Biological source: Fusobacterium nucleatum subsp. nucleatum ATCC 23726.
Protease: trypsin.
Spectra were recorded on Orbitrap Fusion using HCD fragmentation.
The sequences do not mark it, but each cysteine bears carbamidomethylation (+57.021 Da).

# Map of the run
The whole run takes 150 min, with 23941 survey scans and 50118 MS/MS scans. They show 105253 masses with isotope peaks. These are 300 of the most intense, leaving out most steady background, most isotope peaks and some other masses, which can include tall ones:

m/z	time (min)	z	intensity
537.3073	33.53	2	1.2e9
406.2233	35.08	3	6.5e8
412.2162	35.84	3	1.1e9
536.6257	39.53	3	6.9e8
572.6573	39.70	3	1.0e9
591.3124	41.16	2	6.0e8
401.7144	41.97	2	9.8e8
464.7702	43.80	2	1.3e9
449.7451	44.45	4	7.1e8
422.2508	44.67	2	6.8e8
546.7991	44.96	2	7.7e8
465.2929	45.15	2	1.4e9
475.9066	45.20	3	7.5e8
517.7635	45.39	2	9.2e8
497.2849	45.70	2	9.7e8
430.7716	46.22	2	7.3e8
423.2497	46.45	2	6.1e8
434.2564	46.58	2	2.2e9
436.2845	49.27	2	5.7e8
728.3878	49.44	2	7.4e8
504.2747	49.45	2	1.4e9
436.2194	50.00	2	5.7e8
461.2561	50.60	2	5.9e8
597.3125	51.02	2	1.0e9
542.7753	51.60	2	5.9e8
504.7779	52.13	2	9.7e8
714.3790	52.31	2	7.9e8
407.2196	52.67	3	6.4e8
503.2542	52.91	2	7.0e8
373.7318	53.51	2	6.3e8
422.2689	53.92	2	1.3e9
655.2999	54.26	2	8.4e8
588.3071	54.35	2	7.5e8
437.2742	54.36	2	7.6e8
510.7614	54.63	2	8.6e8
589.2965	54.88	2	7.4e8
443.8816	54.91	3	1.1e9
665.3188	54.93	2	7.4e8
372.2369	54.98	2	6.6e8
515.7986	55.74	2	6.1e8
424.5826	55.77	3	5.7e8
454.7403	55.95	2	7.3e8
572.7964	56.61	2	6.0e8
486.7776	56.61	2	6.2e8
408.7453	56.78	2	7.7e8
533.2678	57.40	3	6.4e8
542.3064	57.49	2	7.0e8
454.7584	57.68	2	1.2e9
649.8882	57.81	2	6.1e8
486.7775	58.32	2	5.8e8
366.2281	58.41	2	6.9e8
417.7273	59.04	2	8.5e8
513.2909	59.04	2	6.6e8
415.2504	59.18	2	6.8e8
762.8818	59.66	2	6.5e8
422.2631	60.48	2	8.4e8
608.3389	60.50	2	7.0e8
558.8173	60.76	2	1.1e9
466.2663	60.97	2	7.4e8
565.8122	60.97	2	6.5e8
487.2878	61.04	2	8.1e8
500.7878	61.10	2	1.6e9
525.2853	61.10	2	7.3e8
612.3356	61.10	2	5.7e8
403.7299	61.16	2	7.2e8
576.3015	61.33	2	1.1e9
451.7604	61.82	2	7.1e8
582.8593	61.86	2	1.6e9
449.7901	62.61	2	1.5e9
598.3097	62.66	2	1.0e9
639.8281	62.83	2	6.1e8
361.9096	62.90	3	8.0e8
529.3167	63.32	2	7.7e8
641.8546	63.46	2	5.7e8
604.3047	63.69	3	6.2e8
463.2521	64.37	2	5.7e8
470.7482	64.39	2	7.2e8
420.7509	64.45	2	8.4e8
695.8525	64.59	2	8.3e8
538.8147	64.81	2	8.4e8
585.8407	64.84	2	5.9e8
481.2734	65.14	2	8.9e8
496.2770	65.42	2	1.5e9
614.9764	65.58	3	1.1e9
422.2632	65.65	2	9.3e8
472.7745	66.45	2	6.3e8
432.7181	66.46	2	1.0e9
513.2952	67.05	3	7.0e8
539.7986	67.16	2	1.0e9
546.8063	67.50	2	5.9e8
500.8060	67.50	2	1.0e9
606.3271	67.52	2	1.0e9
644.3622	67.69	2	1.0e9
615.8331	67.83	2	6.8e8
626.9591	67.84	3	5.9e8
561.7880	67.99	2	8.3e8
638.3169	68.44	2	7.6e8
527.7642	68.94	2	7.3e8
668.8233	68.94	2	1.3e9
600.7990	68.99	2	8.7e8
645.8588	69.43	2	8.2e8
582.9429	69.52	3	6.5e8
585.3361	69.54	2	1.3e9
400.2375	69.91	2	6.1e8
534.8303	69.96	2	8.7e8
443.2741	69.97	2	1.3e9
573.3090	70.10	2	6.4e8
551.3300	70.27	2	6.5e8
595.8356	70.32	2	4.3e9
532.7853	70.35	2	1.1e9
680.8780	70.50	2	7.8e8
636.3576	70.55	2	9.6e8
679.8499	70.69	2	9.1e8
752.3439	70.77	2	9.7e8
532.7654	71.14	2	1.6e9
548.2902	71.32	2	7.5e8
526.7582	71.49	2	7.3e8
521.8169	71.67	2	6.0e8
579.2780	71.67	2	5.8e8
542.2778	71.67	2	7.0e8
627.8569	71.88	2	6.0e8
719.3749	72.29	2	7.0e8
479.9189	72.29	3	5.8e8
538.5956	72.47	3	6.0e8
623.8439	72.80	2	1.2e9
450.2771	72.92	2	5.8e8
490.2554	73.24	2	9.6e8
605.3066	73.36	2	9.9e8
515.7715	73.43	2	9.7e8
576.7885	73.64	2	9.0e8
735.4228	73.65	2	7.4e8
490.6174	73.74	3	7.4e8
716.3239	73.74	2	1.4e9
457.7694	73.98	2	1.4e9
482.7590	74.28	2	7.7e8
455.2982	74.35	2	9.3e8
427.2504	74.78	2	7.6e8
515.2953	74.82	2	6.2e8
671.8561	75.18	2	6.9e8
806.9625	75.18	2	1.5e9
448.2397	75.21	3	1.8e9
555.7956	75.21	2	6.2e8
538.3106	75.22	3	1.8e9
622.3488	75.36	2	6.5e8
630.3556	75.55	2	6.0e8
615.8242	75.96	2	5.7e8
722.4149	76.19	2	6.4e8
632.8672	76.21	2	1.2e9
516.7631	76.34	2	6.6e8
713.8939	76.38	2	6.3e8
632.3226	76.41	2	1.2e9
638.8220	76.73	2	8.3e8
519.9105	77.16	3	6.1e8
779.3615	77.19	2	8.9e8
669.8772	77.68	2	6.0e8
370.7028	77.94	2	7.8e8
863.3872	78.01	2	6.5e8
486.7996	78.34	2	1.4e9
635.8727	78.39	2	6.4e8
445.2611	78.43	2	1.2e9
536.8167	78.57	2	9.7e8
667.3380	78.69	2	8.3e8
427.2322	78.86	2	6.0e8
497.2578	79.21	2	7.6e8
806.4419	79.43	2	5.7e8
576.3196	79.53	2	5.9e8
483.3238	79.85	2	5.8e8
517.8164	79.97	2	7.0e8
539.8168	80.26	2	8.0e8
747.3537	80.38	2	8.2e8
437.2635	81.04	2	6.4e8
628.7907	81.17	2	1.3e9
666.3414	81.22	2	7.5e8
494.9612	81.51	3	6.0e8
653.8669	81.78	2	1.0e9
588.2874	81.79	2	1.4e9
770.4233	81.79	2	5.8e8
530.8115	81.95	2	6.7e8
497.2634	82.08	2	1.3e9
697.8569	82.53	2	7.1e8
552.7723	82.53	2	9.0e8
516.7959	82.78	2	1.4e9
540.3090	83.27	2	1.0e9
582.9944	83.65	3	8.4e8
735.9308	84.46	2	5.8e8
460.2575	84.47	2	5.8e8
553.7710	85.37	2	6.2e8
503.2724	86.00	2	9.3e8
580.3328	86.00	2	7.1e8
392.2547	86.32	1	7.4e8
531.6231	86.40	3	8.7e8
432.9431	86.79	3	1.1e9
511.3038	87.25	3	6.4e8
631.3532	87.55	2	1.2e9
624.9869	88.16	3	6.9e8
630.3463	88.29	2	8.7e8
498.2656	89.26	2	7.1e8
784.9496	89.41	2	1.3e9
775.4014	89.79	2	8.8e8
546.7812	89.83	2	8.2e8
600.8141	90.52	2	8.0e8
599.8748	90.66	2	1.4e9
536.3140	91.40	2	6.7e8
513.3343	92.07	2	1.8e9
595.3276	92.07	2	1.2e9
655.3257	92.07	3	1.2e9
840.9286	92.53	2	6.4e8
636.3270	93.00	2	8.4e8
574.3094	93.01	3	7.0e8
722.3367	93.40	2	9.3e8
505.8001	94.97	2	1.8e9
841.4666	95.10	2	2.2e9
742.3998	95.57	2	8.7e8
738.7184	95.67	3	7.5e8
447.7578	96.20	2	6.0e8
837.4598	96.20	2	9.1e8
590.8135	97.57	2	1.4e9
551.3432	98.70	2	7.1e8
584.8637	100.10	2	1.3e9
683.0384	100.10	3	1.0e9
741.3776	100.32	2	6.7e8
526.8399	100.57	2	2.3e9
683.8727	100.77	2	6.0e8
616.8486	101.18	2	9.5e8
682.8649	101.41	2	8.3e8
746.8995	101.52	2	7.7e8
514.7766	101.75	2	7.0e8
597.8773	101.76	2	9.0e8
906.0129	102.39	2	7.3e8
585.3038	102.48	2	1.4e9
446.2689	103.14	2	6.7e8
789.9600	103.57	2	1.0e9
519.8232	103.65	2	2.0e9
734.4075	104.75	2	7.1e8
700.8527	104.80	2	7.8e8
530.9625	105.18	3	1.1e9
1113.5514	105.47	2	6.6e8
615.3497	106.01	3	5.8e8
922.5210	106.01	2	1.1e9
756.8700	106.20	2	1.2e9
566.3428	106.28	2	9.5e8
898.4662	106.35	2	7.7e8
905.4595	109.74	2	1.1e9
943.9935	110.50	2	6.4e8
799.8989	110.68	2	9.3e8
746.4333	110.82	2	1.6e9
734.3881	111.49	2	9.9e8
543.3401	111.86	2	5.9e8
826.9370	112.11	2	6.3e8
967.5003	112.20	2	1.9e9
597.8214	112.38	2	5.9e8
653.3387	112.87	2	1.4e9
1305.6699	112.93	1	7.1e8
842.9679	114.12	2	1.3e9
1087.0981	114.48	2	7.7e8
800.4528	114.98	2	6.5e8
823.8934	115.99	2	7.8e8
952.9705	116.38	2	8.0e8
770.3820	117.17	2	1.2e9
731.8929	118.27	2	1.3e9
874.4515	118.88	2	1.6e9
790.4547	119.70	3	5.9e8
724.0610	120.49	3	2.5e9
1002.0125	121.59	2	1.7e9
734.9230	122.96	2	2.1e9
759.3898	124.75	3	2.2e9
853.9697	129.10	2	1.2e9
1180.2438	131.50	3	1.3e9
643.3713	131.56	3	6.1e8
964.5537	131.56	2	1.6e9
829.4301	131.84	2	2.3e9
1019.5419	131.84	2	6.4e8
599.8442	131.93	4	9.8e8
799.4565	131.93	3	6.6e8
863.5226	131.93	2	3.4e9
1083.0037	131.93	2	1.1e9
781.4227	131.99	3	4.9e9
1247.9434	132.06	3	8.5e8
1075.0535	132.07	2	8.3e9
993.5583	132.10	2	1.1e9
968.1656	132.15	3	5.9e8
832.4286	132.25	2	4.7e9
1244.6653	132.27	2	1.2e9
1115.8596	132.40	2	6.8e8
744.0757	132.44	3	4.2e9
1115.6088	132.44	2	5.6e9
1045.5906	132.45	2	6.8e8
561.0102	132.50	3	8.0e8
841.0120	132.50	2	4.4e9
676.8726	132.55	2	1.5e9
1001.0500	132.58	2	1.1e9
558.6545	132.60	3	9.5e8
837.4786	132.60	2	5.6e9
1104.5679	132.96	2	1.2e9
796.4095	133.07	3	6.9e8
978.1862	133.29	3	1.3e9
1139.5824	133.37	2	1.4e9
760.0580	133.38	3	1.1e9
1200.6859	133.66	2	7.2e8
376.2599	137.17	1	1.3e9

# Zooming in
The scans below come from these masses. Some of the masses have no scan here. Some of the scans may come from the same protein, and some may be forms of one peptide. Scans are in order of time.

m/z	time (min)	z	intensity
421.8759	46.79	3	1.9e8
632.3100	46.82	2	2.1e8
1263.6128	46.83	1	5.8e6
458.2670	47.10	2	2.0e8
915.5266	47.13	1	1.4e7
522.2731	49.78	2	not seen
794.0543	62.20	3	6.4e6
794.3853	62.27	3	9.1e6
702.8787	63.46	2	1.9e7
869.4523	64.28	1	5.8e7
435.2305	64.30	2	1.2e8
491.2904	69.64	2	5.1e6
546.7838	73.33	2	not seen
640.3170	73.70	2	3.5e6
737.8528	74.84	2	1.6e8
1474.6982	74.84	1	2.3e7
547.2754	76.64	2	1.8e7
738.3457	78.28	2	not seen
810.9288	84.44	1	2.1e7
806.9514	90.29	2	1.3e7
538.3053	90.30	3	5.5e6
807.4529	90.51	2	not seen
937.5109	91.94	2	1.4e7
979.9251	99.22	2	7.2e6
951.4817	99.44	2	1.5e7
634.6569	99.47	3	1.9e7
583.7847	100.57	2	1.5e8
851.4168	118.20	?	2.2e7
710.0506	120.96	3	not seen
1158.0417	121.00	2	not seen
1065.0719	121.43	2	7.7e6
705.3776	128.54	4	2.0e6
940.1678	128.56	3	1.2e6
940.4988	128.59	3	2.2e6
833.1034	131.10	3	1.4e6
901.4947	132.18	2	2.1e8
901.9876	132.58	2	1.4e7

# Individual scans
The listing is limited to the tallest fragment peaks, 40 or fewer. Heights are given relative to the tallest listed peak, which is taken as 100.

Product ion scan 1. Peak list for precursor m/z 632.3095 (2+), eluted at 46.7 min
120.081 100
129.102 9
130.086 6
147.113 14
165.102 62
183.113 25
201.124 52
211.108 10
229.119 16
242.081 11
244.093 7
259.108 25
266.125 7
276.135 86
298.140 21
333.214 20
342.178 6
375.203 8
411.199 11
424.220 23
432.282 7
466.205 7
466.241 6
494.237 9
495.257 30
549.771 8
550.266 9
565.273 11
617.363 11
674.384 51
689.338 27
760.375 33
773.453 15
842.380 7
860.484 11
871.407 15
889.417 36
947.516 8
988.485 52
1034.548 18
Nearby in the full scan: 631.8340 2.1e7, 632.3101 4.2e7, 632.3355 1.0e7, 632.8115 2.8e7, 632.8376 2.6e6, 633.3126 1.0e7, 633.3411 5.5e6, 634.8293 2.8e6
Assignment: FQVEAGHAGGYK
ID confidence: almost certain, 99%
From: Outer membrane protein, OMP85 family (HMPREF0397_1768, D5REY3)
Peak labels: {"120.081": "immonium F", "129.102": "y1-H2O", "130.086": "y1-NH3", "147.113": "y1", "259.108": "b2-NH3", "266.125": "internal AGH", "276.135": "b2", "375.203": "b3", "424.220": "y4", "495.257": "y5", "549.771": "y11-H2O²⁺", "550.266": "y11-NH3²⁺", "689.338": "y7", "760.375": "y8", "871.407": "y9-H2O", "889.417": "y9", "988.485": "y10"}
Further peaks fit a co-eluting peptide: EVSSSVGGGAVSVK/2 at m/z 631.83, with b2 229.119, y3 333.214, y4 432.282, y7 617.363, y8 674.384, y9 773.453, y10 860.484, y11 947.516, y12 1034.548

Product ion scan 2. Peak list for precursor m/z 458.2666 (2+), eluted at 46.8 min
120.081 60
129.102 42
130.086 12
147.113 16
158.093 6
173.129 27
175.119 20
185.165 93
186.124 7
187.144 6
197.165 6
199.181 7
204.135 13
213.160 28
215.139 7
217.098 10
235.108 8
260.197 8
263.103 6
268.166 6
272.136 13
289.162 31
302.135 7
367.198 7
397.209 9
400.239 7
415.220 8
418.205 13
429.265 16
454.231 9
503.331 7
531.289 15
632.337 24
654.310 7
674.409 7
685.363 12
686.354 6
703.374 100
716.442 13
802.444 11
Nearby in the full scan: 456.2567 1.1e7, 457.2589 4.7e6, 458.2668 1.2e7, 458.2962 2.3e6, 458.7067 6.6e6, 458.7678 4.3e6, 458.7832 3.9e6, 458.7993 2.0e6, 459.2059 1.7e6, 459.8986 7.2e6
Assignment: LVATIENR
ID confidence: almost certain, 99%
From: Outer membrane protein, OMP85 family (HMPREF0397_1768, D5REY3)
Peak labels: {"158.093": "y1-NH3", "175.119": "y1", "185.165": "a2", "187.144": "internal TI-CO", "213.160": "b2", "215.139": "internal TI", "272.136": "y2-NH3", "289.162": "y2", "415.220": "internal ATIE", "418.205": "y3", "531.289": "y4", "632.337": "y5", "685.363": "y6-H2O", "686.354": "y6-NH3", "703.374": "y6", "802.444": "y7"}

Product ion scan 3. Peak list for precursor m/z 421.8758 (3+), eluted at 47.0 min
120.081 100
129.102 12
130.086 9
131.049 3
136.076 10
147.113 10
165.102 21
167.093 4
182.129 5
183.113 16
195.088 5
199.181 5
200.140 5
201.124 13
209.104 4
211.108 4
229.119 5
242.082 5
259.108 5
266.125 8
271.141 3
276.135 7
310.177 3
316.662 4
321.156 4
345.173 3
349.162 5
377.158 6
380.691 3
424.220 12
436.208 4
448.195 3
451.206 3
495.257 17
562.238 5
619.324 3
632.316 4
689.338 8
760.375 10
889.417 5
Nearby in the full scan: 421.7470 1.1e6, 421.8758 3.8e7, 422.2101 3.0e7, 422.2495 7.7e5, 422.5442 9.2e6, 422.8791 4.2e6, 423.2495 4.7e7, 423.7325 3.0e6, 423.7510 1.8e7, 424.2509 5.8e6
The same neutral mass as scan 1, at another charge and at about the same time. Recurring here: that scan's b2, y1, y4, y5, y7, y8 and y9.
Assignment: FQVEAGHAGGYK
ID confidence: almost certain, 99%
From: Outer membrane protein, OMP85 family (HMPREF0397_1768, D5REY3)
Peak labels: {"120.081": "immonium F", "129.102": "y1-H2O", "130.086": "y1-NH3", "136.076": "immonium Y", "147.113": "y1", "167.093": "internal GH-CO", "195.088": "internal GH", "201.124": "internal VE-CO", "209.104": "internal HA", "211.108": "internal VE-H2O", "229.119": "internal VE", "259.108": "b2-NH3", "266.125": "internal AGH", "276.135": "b2", "310.177": "y2", "316.662": "y6²⁺", "345.173": "y7²⁺", "380.691": "y8²⁺", "424.220": "y4", "436.208": "y9-H2O²⁺", "495.257": "y5", "689.338": "y7", "760.375": "y8", "889.417": "y9"}

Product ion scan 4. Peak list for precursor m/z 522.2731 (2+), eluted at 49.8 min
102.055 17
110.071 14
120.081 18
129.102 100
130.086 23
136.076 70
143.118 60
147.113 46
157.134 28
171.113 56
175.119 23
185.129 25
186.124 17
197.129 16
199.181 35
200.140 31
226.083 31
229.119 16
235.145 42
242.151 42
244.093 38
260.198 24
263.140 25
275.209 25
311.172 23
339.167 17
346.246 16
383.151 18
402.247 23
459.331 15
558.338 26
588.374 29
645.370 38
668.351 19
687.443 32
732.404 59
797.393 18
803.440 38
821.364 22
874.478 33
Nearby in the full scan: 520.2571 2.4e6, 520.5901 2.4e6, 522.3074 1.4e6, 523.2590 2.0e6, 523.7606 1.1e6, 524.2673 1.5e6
Assignment: VYNMNFKK
ID confidence: highly likely, 90%
From: ABC transporter, substrate-binding protein, QAT family (proWX, D5RDI0)
Peak labels: {"120.081": "immonium F", "129.102": "y1-H2O", "130.086": "y1-NH3", "136.076": "immonium Y", "147.113": "y1", "235.145": "a2", "263.140": "b2", "275.209": "y2"}

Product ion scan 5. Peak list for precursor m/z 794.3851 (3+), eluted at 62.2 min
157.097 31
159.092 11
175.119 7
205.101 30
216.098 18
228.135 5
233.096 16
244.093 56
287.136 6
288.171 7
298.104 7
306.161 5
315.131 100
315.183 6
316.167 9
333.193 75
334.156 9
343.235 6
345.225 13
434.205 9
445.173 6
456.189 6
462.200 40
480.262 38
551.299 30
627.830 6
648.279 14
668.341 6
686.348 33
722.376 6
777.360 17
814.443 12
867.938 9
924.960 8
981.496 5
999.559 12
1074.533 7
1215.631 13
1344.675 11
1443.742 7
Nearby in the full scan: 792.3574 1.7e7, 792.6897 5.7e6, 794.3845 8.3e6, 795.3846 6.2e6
Assignment: TMADLNYQVESEGKKPEDVAR isolated at M+1
ID confidence: almost certain, 99%
From: ABC transporter, substrate-binding protein, QAT family (proWX, D5RDI0)
Peak labels: {"175.119": "y1", "205.101": "a2", "233.096": "b2", "345.225": "y3", "668.341": "y6-H2O", "686.348": "y6", "722.376": "y13²⁺", "814.443": "y7", "867.938": "y15²⁺", "924.960": "y16²⁺", "981.496": "y17²⁺", "999.559": "y9", "1074.533": "y19²⁺", "1215.631": "y11", "1344.675": "y12", "1443.742": "y13"}

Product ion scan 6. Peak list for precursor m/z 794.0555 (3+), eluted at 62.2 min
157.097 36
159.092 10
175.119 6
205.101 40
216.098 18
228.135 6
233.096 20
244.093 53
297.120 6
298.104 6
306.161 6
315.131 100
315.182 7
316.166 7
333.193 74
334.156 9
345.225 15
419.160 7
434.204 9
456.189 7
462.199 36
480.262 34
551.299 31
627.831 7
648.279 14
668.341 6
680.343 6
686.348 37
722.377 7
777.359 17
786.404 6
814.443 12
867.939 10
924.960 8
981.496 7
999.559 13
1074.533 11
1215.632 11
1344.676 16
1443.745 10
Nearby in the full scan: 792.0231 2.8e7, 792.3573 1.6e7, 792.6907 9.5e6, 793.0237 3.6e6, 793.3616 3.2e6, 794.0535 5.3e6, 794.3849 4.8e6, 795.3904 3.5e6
Assignment: TMADLNYQVESEGKKPEDVAR
ID confidence: almost certain, 99%
From: ABC transporter, substrate-binding protein, QAT family (proWX, D5RDI0)
Peak labels: {"175.119": "y1", "205.101": "a2", "233.096": "b2", "345.225": "y3", "419.160": "b4", "668.341": "y6-H2O", "686.348": "y6", "722.377": "y13²⁺", "786.404": "y14²⁺", "814.443": "y7", "867.939": "y15²⁺", "924.960": "y16²⁺", "981.496": "y17²⁺", "999.559": "y9", "1074.533": "y19²⁺", "1215.632": "y11", "1344.676": "y12", "1443.745": "y13"}

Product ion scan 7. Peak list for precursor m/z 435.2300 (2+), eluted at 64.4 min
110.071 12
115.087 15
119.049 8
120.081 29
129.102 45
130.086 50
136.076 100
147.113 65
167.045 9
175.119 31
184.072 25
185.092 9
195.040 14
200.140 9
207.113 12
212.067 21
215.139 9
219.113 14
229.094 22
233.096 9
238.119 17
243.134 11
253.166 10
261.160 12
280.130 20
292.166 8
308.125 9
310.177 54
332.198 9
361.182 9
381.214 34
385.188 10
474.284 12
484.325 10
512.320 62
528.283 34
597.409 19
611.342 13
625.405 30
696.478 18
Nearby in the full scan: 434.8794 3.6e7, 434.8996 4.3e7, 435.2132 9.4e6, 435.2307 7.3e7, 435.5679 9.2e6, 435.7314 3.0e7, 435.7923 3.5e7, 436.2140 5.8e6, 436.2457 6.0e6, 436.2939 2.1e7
Assignment: NNIFAYK
ID confidence: highly likely, 90%
From: Outer membrane protein, OMP85 family (HMPREF0397_1768, D5REY3)
Peak labels: {"120.081": "immonium F", "129.102": "y1-H2O", "130.086": "y1-NH3", "136.076": "immonium Y", "147.113": "y1", "212.067": "b2-NH3", "219.113": "internal FA", "229.094": "b2", "261.160": "internal IF", "292.166": "y2-H2O", "310.177": "y2", "332.198": "internal IFA", "381.214": "y3", "528.283": "y4"}

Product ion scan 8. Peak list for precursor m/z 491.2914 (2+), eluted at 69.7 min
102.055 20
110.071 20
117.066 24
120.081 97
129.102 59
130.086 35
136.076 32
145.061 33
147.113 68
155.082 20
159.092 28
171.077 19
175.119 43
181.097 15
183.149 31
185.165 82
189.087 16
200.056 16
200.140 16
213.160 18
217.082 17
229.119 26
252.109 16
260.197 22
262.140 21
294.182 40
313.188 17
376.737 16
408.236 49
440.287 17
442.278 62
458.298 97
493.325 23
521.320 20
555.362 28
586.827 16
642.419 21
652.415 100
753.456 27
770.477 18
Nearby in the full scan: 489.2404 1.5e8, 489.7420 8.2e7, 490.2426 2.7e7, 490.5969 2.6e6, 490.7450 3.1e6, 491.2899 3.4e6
Assignment: LN[+0.9840]TPIGPLR
ID confidence: almost certain, 98%
From: Outer membrane protein, OMP85 family (HMPREF0397_1768, D5REY3)
Peak labels: {"175.119": "y1", "229.119": "b2", "442.278": "y4", "555.362": "y5", "652.415": "y6", "753.456": "y7"}

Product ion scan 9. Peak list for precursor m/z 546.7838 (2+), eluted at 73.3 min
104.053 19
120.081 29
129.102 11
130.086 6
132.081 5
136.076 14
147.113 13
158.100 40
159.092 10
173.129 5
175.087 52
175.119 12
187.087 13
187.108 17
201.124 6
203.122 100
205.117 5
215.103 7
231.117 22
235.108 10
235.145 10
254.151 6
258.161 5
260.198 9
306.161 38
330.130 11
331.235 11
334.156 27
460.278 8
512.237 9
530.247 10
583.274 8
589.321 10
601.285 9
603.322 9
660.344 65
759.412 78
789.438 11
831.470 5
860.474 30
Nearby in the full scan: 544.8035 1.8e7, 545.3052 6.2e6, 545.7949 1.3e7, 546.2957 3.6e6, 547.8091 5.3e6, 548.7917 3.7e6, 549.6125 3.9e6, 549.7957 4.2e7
Assignment: FWVGGGNSLR
ID confidence: highly likely, 90%
From: Outer membrane protein, OMP85 family (HMPREF0397_1768, D5REY3)
Peak labels: {"120.081": "immonium F", "159.092": "immonium W", "175.119": "y1", "306.161": "a2", "334.156": "b2", "603.322": "y6", "660.344": "y7", "759.412": "y8"}
Further peaks fit a co-eluting peptide: MVASIEEAIK/2 at m/z 545.80, with y1 147.113, b2 231.117, y2 260.198, y3 331.235, y4 460.278, y5 589.321, y7 789.438, y8 860.474

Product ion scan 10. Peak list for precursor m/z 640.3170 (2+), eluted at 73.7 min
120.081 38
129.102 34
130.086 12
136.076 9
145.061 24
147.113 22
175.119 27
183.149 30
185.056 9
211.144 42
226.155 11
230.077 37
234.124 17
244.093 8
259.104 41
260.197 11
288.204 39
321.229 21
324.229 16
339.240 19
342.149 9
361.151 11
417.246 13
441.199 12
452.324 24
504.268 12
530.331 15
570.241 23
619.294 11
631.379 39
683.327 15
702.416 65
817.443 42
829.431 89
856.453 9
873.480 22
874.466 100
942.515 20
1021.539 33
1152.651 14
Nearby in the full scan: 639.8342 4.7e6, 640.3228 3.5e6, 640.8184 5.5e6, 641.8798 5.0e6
Assignment: SGNFGN[+0.9840]ATLELR
ID confidence: almost certain, 99%
From: Outer membrane protein, OMP85 family (HMPREF0397_1768, D5REY3)
Peak labels: {"120.081": "immonium F", "145.061": "b2", "175.119": "y1", "244.093": "internal GN[+0.9840]A", "259.104": "b3", "288.204": "y2", "417.246": "y3", "530.331": "y4", "631.379": "y5", "702.416": "y6", "817.443": "y7", "856.453": "y8-H2O", "874.466": "y8", "1021.539": "y9"}

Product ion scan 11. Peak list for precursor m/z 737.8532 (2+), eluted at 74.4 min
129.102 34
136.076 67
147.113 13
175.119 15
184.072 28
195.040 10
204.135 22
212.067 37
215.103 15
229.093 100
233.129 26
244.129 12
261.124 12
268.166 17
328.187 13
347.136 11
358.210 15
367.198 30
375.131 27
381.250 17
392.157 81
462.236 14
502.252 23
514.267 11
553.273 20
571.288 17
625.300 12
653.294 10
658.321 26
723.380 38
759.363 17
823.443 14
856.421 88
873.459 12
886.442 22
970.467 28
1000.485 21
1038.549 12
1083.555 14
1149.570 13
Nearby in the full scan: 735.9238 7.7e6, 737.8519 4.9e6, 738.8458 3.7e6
Assignment: NNYLNPTSGFYGK
ID confidence: almost certain, 99%
From: Outer membrane protein, OMP85 family (HMPREF0397_1768, D5REY3)
Peak labels: {"129.102": "y1-H2O", "136.076": "immonium Y", "147.113": "y1", "204.135": "y2", "212.067": "b2-NH3", "229.093": "b2", "367.198": "y3", "375.131": "b3-NH3", "392.157": "b3", "514.267": "y4", "571.288": "y5", "653.294": "internal PTSGFY", "658.321": "y6", "759.363": "y7", "856.421": "y8", "970.467": "y9", "1083.555": "y10"}

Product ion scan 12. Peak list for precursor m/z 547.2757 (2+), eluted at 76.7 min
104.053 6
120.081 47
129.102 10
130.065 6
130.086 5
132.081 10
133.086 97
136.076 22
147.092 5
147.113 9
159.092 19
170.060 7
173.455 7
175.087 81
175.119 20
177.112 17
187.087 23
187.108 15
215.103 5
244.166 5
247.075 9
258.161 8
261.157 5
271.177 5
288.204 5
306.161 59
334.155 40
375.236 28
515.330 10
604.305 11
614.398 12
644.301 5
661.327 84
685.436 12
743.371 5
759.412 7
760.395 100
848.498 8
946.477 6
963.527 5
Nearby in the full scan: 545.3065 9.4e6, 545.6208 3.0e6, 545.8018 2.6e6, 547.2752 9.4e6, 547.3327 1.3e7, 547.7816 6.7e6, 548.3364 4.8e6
Relative to scan 9, this peptide measures about 0.98 Da heavier. Recurring here: scan 9's b2 and y1. Shifted by that mass: that scan's y6 to 604.305, y7 to 661.327, y8 to 760.395.
Assignment: FWVGGGN[+0.9840]SLR
ID confidence: highly likely, 95%
From: Outer membrane protein, OMP85 family (HMPREF0397_1768, D5REY3)
Peak labels: {"120.081": "immonium F", "159.092": "immonium W", "175.119": "y1", "271.177": "y2-NH3", "288.204": "y2", "306.161": "a2", "334.155": "b2", "375.236": "y3", "604.305": "y6", "644.301": "y7-NH3", "661.327": "y7", "743.371": "y8-NH3", "760.395": "y8", "946.477": "y9"}

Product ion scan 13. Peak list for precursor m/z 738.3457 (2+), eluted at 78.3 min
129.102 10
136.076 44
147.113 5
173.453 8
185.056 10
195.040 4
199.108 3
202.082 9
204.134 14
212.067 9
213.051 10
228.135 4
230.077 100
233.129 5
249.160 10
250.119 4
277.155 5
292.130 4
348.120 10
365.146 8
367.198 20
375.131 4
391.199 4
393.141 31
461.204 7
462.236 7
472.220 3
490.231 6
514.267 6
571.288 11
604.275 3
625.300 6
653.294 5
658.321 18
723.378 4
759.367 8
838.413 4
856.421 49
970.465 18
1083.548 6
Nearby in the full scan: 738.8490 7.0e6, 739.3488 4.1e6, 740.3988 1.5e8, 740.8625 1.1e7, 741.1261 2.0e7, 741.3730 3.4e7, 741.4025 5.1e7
Compared with scan 11, this peptide measures about 0.98 Da heavier. Recurring here: that scan's y3, y4, y5, y6, y7, y8, y9 and y10. Shifted by that mass: that scan's b2 to 230.077, b3 to 393.141.
Assignment: N[+0.9840]NYLNPTSGFYGK
ID confidence: about even, 55%
Other contenders: NN[+0.9840]YLNPTSGFYGK - about even, 45%
From: Outer membrane protein, OMP85 family (HMPREF0397_1768, D5REY3)
Peak labels (first sequence): {"129.102": "y1-H2O", "136.076": "immonium Y", "147.113": "y1", "199.108": "internal PT", "202.082": "a2", "204.134": "y2", "212.067": "b2-H2O", "213.051": "b2-NH3", "228.135": "internal LN", "230.077": "b2", "249.160": "internal YL-CO", "277.155": "internal YL", "292.130": "internal SGF", "365.146": "a3", "367.198": "y3", "375.131": "b3-H2O", "391.199": "internal NYL", "393.141": "b3", "490.231": "internal PTSGF", "514.267": "y4", "571.288": "y5", "653.294": "internal PTSGFY", "658.321": "y6", "759.367": "y7", "838.413": "y8-H2O", "856.421": "y8", "970.465": "y9", "1083.548": "y10"}

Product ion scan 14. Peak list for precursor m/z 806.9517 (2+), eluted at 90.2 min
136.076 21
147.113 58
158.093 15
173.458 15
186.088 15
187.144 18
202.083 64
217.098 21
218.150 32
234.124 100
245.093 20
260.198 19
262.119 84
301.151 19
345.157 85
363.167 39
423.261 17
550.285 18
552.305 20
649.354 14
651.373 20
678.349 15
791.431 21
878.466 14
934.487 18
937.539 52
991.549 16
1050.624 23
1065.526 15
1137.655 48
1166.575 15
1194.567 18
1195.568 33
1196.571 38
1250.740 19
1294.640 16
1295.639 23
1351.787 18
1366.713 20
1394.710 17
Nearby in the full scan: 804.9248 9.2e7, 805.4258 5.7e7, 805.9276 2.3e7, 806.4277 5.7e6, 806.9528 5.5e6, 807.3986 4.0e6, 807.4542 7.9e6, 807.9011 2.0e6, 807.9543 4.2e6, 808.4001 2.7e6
Assignment: NFTLSLGTKVEYIK
ID confidence: almost certain, 99%
From: Outer membrane protein, OMP85 family (HMPREF0397_1768, D5REY3)
Peak labels: {"136.076": "immonium Y", "147.113": "y1", "234.124": "a2", "245.093": "b2-NH3", "260.198": "y2", "262.119": "b2", "345.157": "b3-H2O", "363.167": "b3", "423.261": "y3", "552.305": "y4", "651.373": "y5", "937.539": "y8", "1050.624": "y9", "1137.655": "y10", "1250.740": "y11", "1351.787": "y12"}
Further peaks fit a co-eluting peptide: SNVFTMGIDVGSTASK/2 at m/z 807.40, with b2 202.083, b3 301.151, y6 550.285, y7 649.354, y10 934.487, y11 1065.526, y12 1166.575

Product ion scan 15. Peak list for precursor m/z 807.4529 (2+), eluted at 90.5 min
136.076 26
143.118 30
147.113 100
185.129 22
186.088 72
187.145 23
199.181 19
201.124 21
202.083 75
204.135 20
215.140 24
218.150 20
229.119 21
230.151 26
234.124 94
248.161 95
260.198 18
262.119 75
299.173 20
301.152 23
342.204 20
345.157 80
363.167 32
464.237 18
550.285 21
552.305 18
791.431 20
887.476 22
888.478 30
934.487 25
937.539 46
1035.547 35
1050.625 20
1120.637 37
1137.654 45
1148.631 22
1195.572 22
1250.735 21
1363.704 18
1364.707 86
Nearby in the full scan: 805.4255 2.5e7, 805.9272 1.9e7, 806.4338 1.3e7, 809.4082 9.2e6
Assignment: NFTLSLGTKVEYIK isolated at M+1
ID confidence: almost certain, 99%
From: Outer membrane protein, OMP85 family (HMPREF0397_1768, D5REY3)
Peak labels: {"136.076": "immonium Y", "147.113": "y1", "187.145": "internal TL-CO", "201.124": "internal LS", "215.140": "internal TL", "229.119": "internal VE", "230.151": "internal TK", "234.124": "a2", "260.198": "y2", "262.119": "b2", "345.157": "b3-H2O", "363.167": "b3", "552.305": "y4", "937.539": "y8", "1050.625": "y9", "1120.637": "y10-NH3", "1137.654": "y10", "1250.735": "y11"}

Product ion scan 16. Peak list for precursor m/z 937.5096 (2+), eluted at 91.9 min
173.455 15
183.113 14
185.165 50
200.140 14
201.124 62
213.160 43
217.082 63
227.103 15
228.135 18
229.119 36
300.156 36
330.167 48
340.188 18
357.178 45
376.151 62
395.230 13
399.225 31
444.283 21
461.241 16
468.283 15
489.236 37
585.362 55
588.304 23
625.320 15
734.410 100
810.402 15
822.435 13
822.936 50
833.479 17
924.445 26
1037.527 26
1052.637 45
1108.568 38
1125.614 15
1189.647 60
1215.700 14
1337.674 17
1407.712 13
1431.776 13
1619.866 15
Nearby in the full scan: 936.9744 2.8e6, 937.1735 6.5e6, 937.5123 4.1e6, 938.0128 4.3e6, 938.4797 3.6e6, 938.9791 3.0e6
Assignment: SEILSEYPELKPVLEK
ID confidence: highly likely, 90%
From: ABC transporter, substrate-binding protein, QAT family (proWX, D5RDI0)
Peak labels: {"217.082": "b2", "330.167": "b3", "585.362": "y5", "1052.637": "y9", "1215.700": "y10", "1431.776": "y12"}

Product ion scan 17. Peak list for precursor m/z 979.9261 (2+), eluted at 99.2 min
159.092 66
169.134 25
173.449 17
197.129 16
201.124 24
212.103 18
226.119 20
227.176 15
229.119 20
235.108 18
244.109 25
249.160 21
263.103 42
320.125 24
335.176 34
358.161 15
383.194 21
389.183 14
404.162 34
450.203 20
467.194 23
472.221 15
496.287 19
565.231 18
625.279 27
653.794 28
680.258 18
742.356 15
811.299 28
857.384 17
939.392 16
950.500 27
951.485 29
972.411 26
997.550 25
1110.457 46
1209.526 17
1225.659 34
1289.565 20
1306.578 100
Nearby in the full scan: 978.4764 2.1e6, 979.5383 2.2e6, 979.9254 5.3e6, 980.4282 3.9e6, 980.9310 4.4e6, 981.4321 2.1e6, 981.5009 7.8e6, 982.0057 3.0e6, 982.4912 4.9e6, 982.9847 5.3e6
Assignment: FDFGWPVGNKMDDDGMK
ID confidence: almost certain, 99%
From: Outer membrane protein, OMP85 family (HMPREF0397_1768, D5REY3)
Peak labels: {"159.092": "immonium W", "169.134": "internal PV-CO", "197.129": "internal PV", "235.108": "a2", "244.109": "internal GW", "263.103": "b2", "320.125": "internal DFG", "335.176": "y3", "450.203": "y4", "467.194": "b4", "496.287": "internal PVGNK", "565.231": "y5", "653.794": "y12²⁺", "680.258": "y6", "811.299": "y7", "939.392": "y8", "1110.457": "y10", "1209.526": "y11", "1289.565": "y12-NH3", "1306.578": "y12"}

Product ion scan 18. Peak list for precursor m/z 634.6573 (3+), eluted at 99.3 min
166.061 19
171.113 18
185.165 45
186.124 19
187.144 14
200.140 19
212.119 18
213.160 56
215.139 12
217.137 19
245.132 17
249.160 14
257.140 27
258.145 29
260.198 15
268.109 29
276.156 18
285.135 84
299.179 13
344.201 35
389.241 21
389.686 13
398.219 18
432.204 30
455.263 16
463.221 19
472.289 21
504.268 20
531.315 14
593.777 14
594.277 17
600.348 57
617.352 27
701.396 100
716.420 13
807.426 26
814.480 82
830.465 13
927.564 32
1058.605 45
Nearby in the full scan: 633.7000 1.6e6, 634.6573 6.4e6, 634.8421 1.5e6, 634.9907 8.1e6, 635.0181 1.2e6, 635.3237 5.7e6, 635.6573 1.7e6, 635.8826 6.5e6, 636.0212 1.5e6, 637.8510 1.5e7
Assignment: FHFLHENFNVLDLEK
ID confidence: almost certain, 99%
From: Aldoketomutase (gloA3, D5RBZ1)
Peak labels: {"257.140": "a2", "258.145": "y2-H2O", "276.156": "y2", "285.135": "b2", "389.241": "y3", "398.219": "internal HFL", "432.204": "b3", "463.221": "b7²⁺", "504.268": "y4", "593.777": "b9²⁺", "594.277": "b9²⁺ 13C", "617.352": "y5", "716.420": "y6", "830.465": "y7"}

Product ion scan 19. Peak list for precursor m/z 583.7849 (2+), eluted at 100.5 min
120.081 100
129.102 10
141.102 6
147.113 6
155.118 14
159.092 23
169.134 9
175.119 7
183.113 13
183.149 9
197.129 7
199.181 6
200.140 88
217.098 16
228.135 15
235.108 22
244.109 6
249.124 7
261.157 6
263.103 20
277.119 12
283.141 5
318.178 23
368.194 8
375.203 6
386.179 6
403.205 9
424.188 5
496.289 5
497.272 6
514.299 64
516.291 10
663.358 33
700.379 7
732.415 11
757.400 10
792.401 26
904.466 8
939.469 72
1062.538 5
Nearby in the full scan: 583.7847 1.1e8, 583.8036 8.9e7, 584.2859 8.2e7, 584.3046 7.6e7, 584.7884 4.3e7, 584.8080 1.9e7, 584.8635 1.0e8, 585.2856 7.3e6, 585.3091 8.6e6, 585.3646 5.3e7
Relative to scan 17, this peptide measures about 792.28 Da lighter. Shared peaks include scan 17's b2. Moved by the same mass: that scan's y8 to 147.113 (y1 here), y10 to 318.178 (y3 here), y12 to 514.299 (y5 here).
Assignment: FDFGWPVGNK
ID confidence: almost certain, 99%
From: Outer membrane protein, OMP85 family (HMPREF0397_1768, D5REY3)
Peak labels: {"120.081": "immonium F", "129.102": "y1-H2O", "147.113": "y1", "159.092": "immonium W", "169.134": "internal PV-CO", "197.129": "internal PV", "235.108": "a2", "244.109": "internal GW", "261.157": "y2", "263.103": "b2", "318.178": "y3", "368.194": "internal PVGN", "497.272": "y5-NH3", "514.299": "y5", "700.379": "y6", "757.400": "y7", "904.466": "y8"}
Further peaks fit a co-eluting peptide: NIFEFINNR/2 at m/z 583.80, with y1 175.119, b2 228.135, b3 375.203, y3 403.205, y4 516.291, y5 663.358, y6 792.401, y7 939.469

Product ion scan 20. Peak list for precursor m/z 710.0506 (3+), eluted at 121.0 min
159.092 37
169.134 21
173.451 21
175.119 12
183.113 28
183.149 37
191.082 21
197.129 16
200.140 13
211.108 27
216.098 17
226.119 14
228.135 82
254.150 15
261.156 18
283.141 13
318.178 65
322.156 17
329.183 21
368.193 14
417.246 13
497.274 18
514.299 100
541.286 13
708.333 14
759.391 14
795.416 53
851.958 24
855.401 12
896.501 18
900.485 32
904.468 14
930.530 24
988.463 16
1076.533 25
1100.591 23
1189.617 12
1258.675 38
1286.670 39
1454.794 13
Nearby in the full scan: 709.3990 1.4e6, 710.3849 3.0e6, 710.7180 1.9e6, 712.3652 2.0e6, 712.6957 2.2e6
Against scan 19, this peptide measures about 961.57 Da heavier. The peaks in common include scan 19's y2, y3, y5 and y8.
Assignment: LNTPIGPLRFDFGWPVGNK
ID confidence: almost certain, 99%
From: Outer membrane protein, OMP85 family (HMPREF0397_1768, D5REY3)
Peak labels: {"159.092": "immonium W", "169.134": "internal PV-CO", "197.129": "internal PV", "200.140": "a2", "211.108": "b2-NH3", "216.098": "internal NT", "228.135": "b2", "254.150": "internal PVG", "261.156": "y2", "318.178": "y3", "329.183": "b3", "368.193": "internal PVGN", "417.246": "y4", "497.274": "y5-NH3", "514.299": "y5", "795.416": "y14²⁺", "851.958": "y15²⁺", "900.485": "y16²⁺", "904.468": "y8"}

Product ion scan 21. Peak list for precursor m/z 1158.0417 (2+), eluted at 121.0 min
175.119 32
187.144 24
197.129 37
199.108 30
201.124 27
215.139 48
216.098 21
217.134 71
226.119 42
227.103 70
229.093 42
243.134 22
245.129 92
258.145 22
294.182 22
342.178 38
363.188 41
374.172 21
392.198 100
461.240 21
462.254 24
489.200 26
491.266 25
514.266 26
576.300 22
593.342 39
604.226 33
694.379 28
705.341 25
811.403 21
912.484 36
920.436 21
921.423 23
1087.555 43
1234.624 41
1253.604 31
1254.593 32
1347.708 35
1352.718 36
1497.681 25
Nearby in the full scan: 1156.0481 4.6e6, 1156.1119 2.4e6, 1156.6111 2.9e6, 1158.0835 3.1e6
Assignment: TSYGDEDSILFHEIDTIGFR
ID confidence: highly likely, 90%
From: Outer membrane protein, OMP85 family (HMPREF0397_1768, D5REY3)
Peak labels: {"175.119": "y1", "593.342": "y5", "1087.555": "y9", "1234.624": "y10", "1347.708": "y11"}

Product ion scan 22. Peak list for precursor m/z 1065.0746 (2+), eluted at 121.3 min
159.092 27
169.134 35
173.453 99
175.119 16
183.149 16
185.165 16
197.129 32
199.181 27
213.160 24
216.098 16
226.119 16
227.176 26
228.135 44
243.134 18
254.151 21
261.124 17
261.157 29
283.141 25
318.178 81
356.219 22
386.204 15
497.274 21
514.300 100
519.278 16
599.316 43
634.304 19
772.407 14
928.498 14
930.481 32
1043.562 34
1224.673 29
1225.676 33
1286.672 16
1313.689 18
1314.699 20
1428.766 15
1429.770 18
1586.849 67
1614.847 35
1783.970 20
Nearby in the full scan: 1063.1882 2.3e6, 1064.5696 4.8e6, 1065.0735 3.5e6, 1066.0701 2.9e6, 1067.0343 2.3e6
Assignment: LNTPIGPLRFDFGWPVGNK isolated at M+1
ID confidence: highly likely, 90%
From: Outer membrane protein, OMP85 family (HMPREF0397_1768, D5REY3)
Peak labels: {"159.092": "immonium W", "228.135": "b2", "254.151": "internal PVG", "261.157": "y2", "318.178": "y3", "497.274": "y5-NH3", "514.300": "y5", "1224.673": "b11", "1225.676": "b11 13C", "1428.766": "b13", "1429.770": "b13 13C", "1586.849": "a14", "1614.847": "b14"}

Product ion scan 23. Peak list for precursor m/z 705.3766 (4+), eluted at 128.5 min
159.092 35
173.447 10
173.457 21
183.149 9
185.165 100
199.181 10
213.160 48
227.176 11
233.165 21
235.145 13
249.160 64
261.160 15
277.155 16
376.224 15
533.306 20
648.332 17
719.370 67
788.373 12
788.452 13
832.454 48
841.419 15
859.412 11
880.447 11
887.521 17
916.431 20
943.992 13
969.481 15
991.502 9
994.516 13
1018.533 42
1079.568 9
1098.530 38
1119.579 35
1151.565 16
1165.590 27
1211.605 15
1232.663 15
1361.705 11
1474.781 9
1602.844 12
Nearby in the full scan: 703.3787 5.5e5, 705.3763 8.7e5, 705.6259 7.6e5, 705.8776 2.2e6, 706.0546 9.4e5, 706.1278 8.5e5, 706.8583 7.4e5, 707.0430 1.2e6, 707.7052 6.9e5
Assignment: IVYLGDGITHFQLELTWLADRTEK
ID confidence: almost certain, 99%
From: Aldoketomutase (gloA3, D5RBZ1)
Peak labels: {"159.092": "immonium W", "185.165": "a2", "213.160": "b2", "249.160": "internal YL-CO", "277.155": "internal YL", "376.224": "b3", "533.306": "y4", "648.332": "y5", "719.370": "y6", "832.454": "y7", "943.992": "y15²⁺", "994.516": "y16²⁺", "1018.533": "y8", "1079.568": "y18²⁺", "1119.579": "y9", "1165.590": "y20²⁺", "1232.663": "y10", "1361.705": "y11", "1474.781": "y12", "1602.844": "y13"}

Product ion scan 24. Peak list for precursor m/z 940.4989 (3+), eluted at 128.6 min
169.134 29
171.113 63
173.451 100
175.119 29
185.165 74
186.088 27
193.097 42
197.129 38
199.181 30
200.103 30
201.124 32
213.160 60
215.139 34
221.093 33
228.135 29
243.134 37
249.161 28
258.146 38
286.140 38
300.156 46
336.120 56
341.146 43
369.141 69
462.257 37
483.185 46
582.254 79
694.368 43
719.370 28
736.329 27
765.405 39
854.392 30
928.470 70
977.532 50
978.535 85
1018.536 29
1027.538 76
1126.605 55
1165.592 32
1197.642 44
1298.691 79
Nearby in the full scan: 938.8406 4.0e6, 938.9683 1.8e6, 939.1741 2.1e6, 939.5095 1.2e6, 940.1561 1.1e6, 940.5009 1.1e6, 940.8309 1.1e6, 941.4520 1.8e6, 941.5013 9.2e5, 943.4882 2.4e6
Assignment: IVYLGDGITHFQLELTWLADRTEK isolated at M+1
ID confidence: about even, 60%
Other contenders: something else - about even, 40%
From: Aldoketomutase (gloA3, D5RBZ1), if the peptide is right
Peak labels: {"185.165": "a2", "213.160": "b2", "258.146": "y2-H2O", "719.370": "y6", "1018.536": "y8", "1165.592": "y20²⁺"}

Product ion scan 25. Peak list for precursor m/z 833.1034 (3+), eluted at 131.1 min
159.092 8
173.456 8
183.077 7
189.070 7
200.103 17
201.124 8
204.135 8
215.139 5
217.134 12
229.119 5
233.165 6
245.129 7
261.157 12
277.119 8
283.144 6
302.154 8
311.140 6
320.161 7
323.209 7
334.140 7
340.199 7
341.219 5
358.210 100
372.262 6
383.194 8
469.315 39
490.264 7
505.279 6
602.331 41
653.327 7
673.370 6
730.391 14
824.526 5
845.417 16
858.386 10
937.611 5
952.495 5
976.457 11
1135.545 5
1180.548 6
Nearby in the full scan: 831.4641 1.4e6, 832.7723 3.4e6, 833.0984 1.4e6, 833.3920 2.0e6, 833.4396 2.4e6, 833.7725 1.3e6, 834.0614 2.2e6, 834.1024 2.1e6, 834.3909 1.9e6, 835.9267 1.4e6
Assignment: MGIYFITDPDGYWLEILPPKK isolated at M+1
ID confidence: highly likely, 90%
From: Aldoketomutase (gloA3, D5RBZ1)
Peak labels: {"159.092": "immonium W", "189.070": "b2", "302.154": "b3", "372.262": "y3", "469.315": "y4", "824.526": "y7", "937.611": "y8"}

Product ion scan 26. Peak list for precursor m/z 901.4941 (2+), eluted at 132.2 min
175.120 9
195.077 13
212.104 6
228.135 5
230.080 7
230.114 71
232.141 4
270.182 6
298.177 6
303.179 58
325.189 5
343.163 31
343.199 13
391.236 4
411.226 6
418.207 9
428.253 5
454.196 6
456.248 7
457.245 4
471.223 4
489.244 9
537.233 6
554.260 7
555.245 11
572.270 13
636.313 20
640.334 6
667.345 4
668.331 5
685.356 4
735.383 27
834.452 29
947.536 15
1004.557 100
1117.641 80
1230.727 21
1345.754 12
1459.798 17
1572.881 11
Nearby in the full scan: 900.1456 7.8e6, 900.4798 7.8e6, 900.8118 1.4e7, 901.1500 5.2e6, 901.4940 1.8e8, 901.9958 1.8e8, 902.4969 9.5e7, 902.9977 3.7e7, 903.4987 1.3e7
Assignment: TQLNDIIGLVVFADAGR
ID confidence: about even, 50%
Other contenders: TQLNDIIGIVVFADAGR - about even, 50%
From: Outer membrane protein, OMP85 family (HMPREF0397_1768, D5REY3)
Peak labels (first sequence): {"175.120": "y1", "212.104": "b2-H2O", "228.135": "internal LN", "230.080": "internal ND", "230.114": "b2", "232.141": "y2", "270.182": "internal GLV", "303.179": "y3", "325.189": "b3-H2O", "343.163": "internal LND", "343.199": "b3", "418.207": "y4", "456.248": "internal LNDI", "457.245": "b4", "471.223": "internal QLND", "489.244": "y5", "554.260": "b5-H2O", "555.245": "b5-NH3", "572.270": "b5", "636.313": "y6", "667.345": "b6-H2O", "668.331": "b6-NH3", "685.356": "b6", "735.383": "y7", "834.452": "y8", "947.536": "y9", "1004.557": "y10", "1117.641": "y11", "1230.727": "y12", "1345.754": "y13", "1459.798": "y14", "1572.881": "y15"}

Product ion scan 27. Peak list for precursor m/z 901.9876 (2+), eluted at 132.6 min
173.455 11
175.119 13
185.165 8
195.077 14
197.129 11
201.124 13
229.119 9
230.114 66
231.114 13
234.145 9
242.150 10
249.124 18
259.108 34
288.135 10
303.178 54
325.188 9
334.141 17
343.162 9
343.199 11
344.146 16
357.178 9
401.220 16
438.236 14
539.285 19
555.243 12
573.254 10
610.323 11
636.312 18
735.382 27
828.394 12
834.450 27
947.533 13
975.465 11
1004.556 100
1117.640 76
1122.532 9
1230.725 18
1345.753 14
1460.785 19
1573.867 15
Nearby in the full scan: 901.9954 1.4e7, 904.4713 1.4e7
Assignment: TQLN[+0.9840]DIIGLVVFADAGR
ID confidence: about even, 50%
Other contenders: TQLN[+0.9840]DIIGIVVFADAGR - about even, 50%
From: Outer membrane protein, OMP85 family (HMPREF0397_1768, D5REY3)
Peak labels (first sequence): {"175.119": "y1", "201.124": "internal LN[+0.9840]-CO", "229.119": "internal LN[+0.9840]", "230.114": "b2", "242.150": "internal QL", "303.178": "y3", "325.188": "b3-H2O", "334.141": "internal FAD", "343.199": "b3", "344.146": "internal LN[+0.9840]D", "357.178": "internal QLN[+0.9840]", "555.243": "b5-H2O", "573.254": "b5", "636.312": "y6", "735.382": "y7", "834.450": "y8", "947.533": "y9", "1004.556": "y10", "1117.640": "y11", "1230.725": "y12", "1345.753": "y13", "1460.785": "y14", "1573.867": "y15"}

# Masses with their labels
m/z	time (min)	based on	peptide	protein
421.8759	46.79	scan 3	FQVEAGHAGGYK	Outer membrane protein, OMP85 family (D5REY3)
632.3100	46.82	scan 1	FQVEAGHAGGYK	Outer membrane protein, OMP85 family (D5REY3)
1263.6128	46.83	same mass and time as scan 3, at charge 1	FQVEAGHAGGYK	Outer membrane protein, OMP85 family (D5REY3)
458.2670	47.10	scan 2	LVATIENR	Outer membrane protein, OMP85 family (D5REY3)
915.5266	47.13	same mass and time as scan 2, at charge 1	LVATIENR	Outer membrane protein, OMP85 family (D5REY3)
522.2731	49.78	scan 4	VYNMNFKK	proWX
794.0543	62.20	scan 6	TMADLNYQVESEGKKPEDVAR	proWX
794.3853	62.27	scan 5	TMADLNYQVESEGKKPEDVAR isolated at M+1	proWX
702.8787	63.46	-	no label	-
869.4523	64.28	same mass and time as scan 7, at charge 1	NNIFAYK	Outer membrane protein, OMP85 family (D5REY3)
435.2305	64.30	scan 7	NNIFAYK	Outer membrane protein, OMP85 family (D5REY3)
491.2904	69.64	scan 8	LN[+0.9840]TPIGPLR	Outer membrane protein, OMP85 family (D5REY3)
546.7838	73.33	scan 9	FWVGGGNSLR	Outer membrane protein, OMP85 family (D5REY3)
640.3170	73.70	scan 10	SGNFGN[+0.9840]ATLELR	Outer membrane protein, OMP85 family (D5REY3)
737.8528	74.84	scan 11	NNYLNPTSGFYGK	Outer membrane protein, OMP85 family (D5REY3)
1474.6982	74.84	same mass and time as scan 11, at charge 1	NNYLNPTSGFYGK	Outer membrane protein, OMP85 family (D5REY3)
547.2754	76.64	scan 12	FWVGGGN[+0.9840]SLR	Outer membrane protein, OMP85 family (D5REY3)
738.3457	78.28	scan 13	N[+0.9840]NYLNPTSGFYGK (site uncertain)	Outer membrane protein, OMP85 family (D5REY3)
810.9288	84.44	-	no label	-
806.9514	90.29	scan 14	NFTLSLGTKVEYIK	Outer membrane protein, OMP85 family (D5REY3)
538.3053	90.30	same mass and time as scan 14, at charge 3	NFTLSLGTKVEYIK	Outer membrane protein, OMP85 family (D5REY3)
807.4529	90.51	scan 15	NFTLSLGTKVEYIK isolated at M+1	Outer membrane protein, OMP85 family (D5REY3)
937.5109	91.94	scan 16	SEILSEYPELKPVLEK	proWX
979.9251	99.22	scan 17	FDFGWPVGNKMDDDGMK	Outer membrane protein, OMP85 family (D5REY3)
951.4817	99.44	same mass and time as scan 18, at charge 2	FHFLHENFNVLDLEK	gloA3
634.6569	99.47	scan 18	FHFLHENFNVLDLEK	gloA3
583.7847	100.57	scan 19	FDFGWPVGNK	Outer membrane protein, OMP85 family (D5REY3)
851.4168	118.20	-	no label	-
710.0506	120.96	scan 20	LNTPIGPLRFDFGWPVGNK	Outer membrane protein, OMP85 family (D5REY3)
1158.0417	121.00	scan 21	TSYGDEDSILFHEIDTIGFR	Outer membrane protein, OMP85 family (D5REY3)
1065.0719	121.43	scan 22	LNTPIGPLRFDFGWPVGNK isolated at M+1	Outer membrane protein, OMP85 family (D5REY3)
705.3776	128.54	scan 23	IVYLGDGITHFQLELTWLADRTEK	gloA3
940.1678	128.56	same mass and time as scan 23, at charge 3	IVYLGDGITHFQLELTWLADRTEK	gloA3
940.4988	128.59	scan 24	IVYLGDGITHFQLELTWLADRTEK isolated at M+1 (uncertain)	gloA3, if the peptide is right
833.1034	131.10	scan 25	MGIYFITDPDGYWLEILPPKK isolated at M+1	gloA3
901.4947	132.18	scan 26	TQLNDIIGLVVFADAGR (I or L uncertain)	Outer membrane protein, OMP85 family (D5REY3)
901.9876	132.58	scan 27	TQLN[+0.9840]DIIGLVVFADAGR (I or L uncertain)	Outer membrane protein, OMP85 family (D5REY3)

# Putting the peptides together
- Scans 1, 2, 3, 7, 8, 9, 10, 11, 12, 13, 14, 15, 17, 19, 20, 21, 22, 26 and 27: 13 peptides of Outer membrane protein, OMP85 family (HMPREF0397_1768, D5REY3). These scans cover residues 432-451, 461-474, 523-559, 568-574, 590-599, 612-636 and 668-693 of its 702 residues.
- Scans 4, 5, 6 and 16: 3 peptides of ABC transporter, substrate-binding protein, QAT family (proWX, D5RDI0). These scans cover residues 394-401, 457-472 and 481-501 of its 513 residues.
- Scans 18, 23 and 25: 3 peptides of Aldoketomutase (gloA3, D5RBZ1). These scans cover residues 3-17, 43-66 and 103-123 of its 123 residues. Scan 24 may belong here too.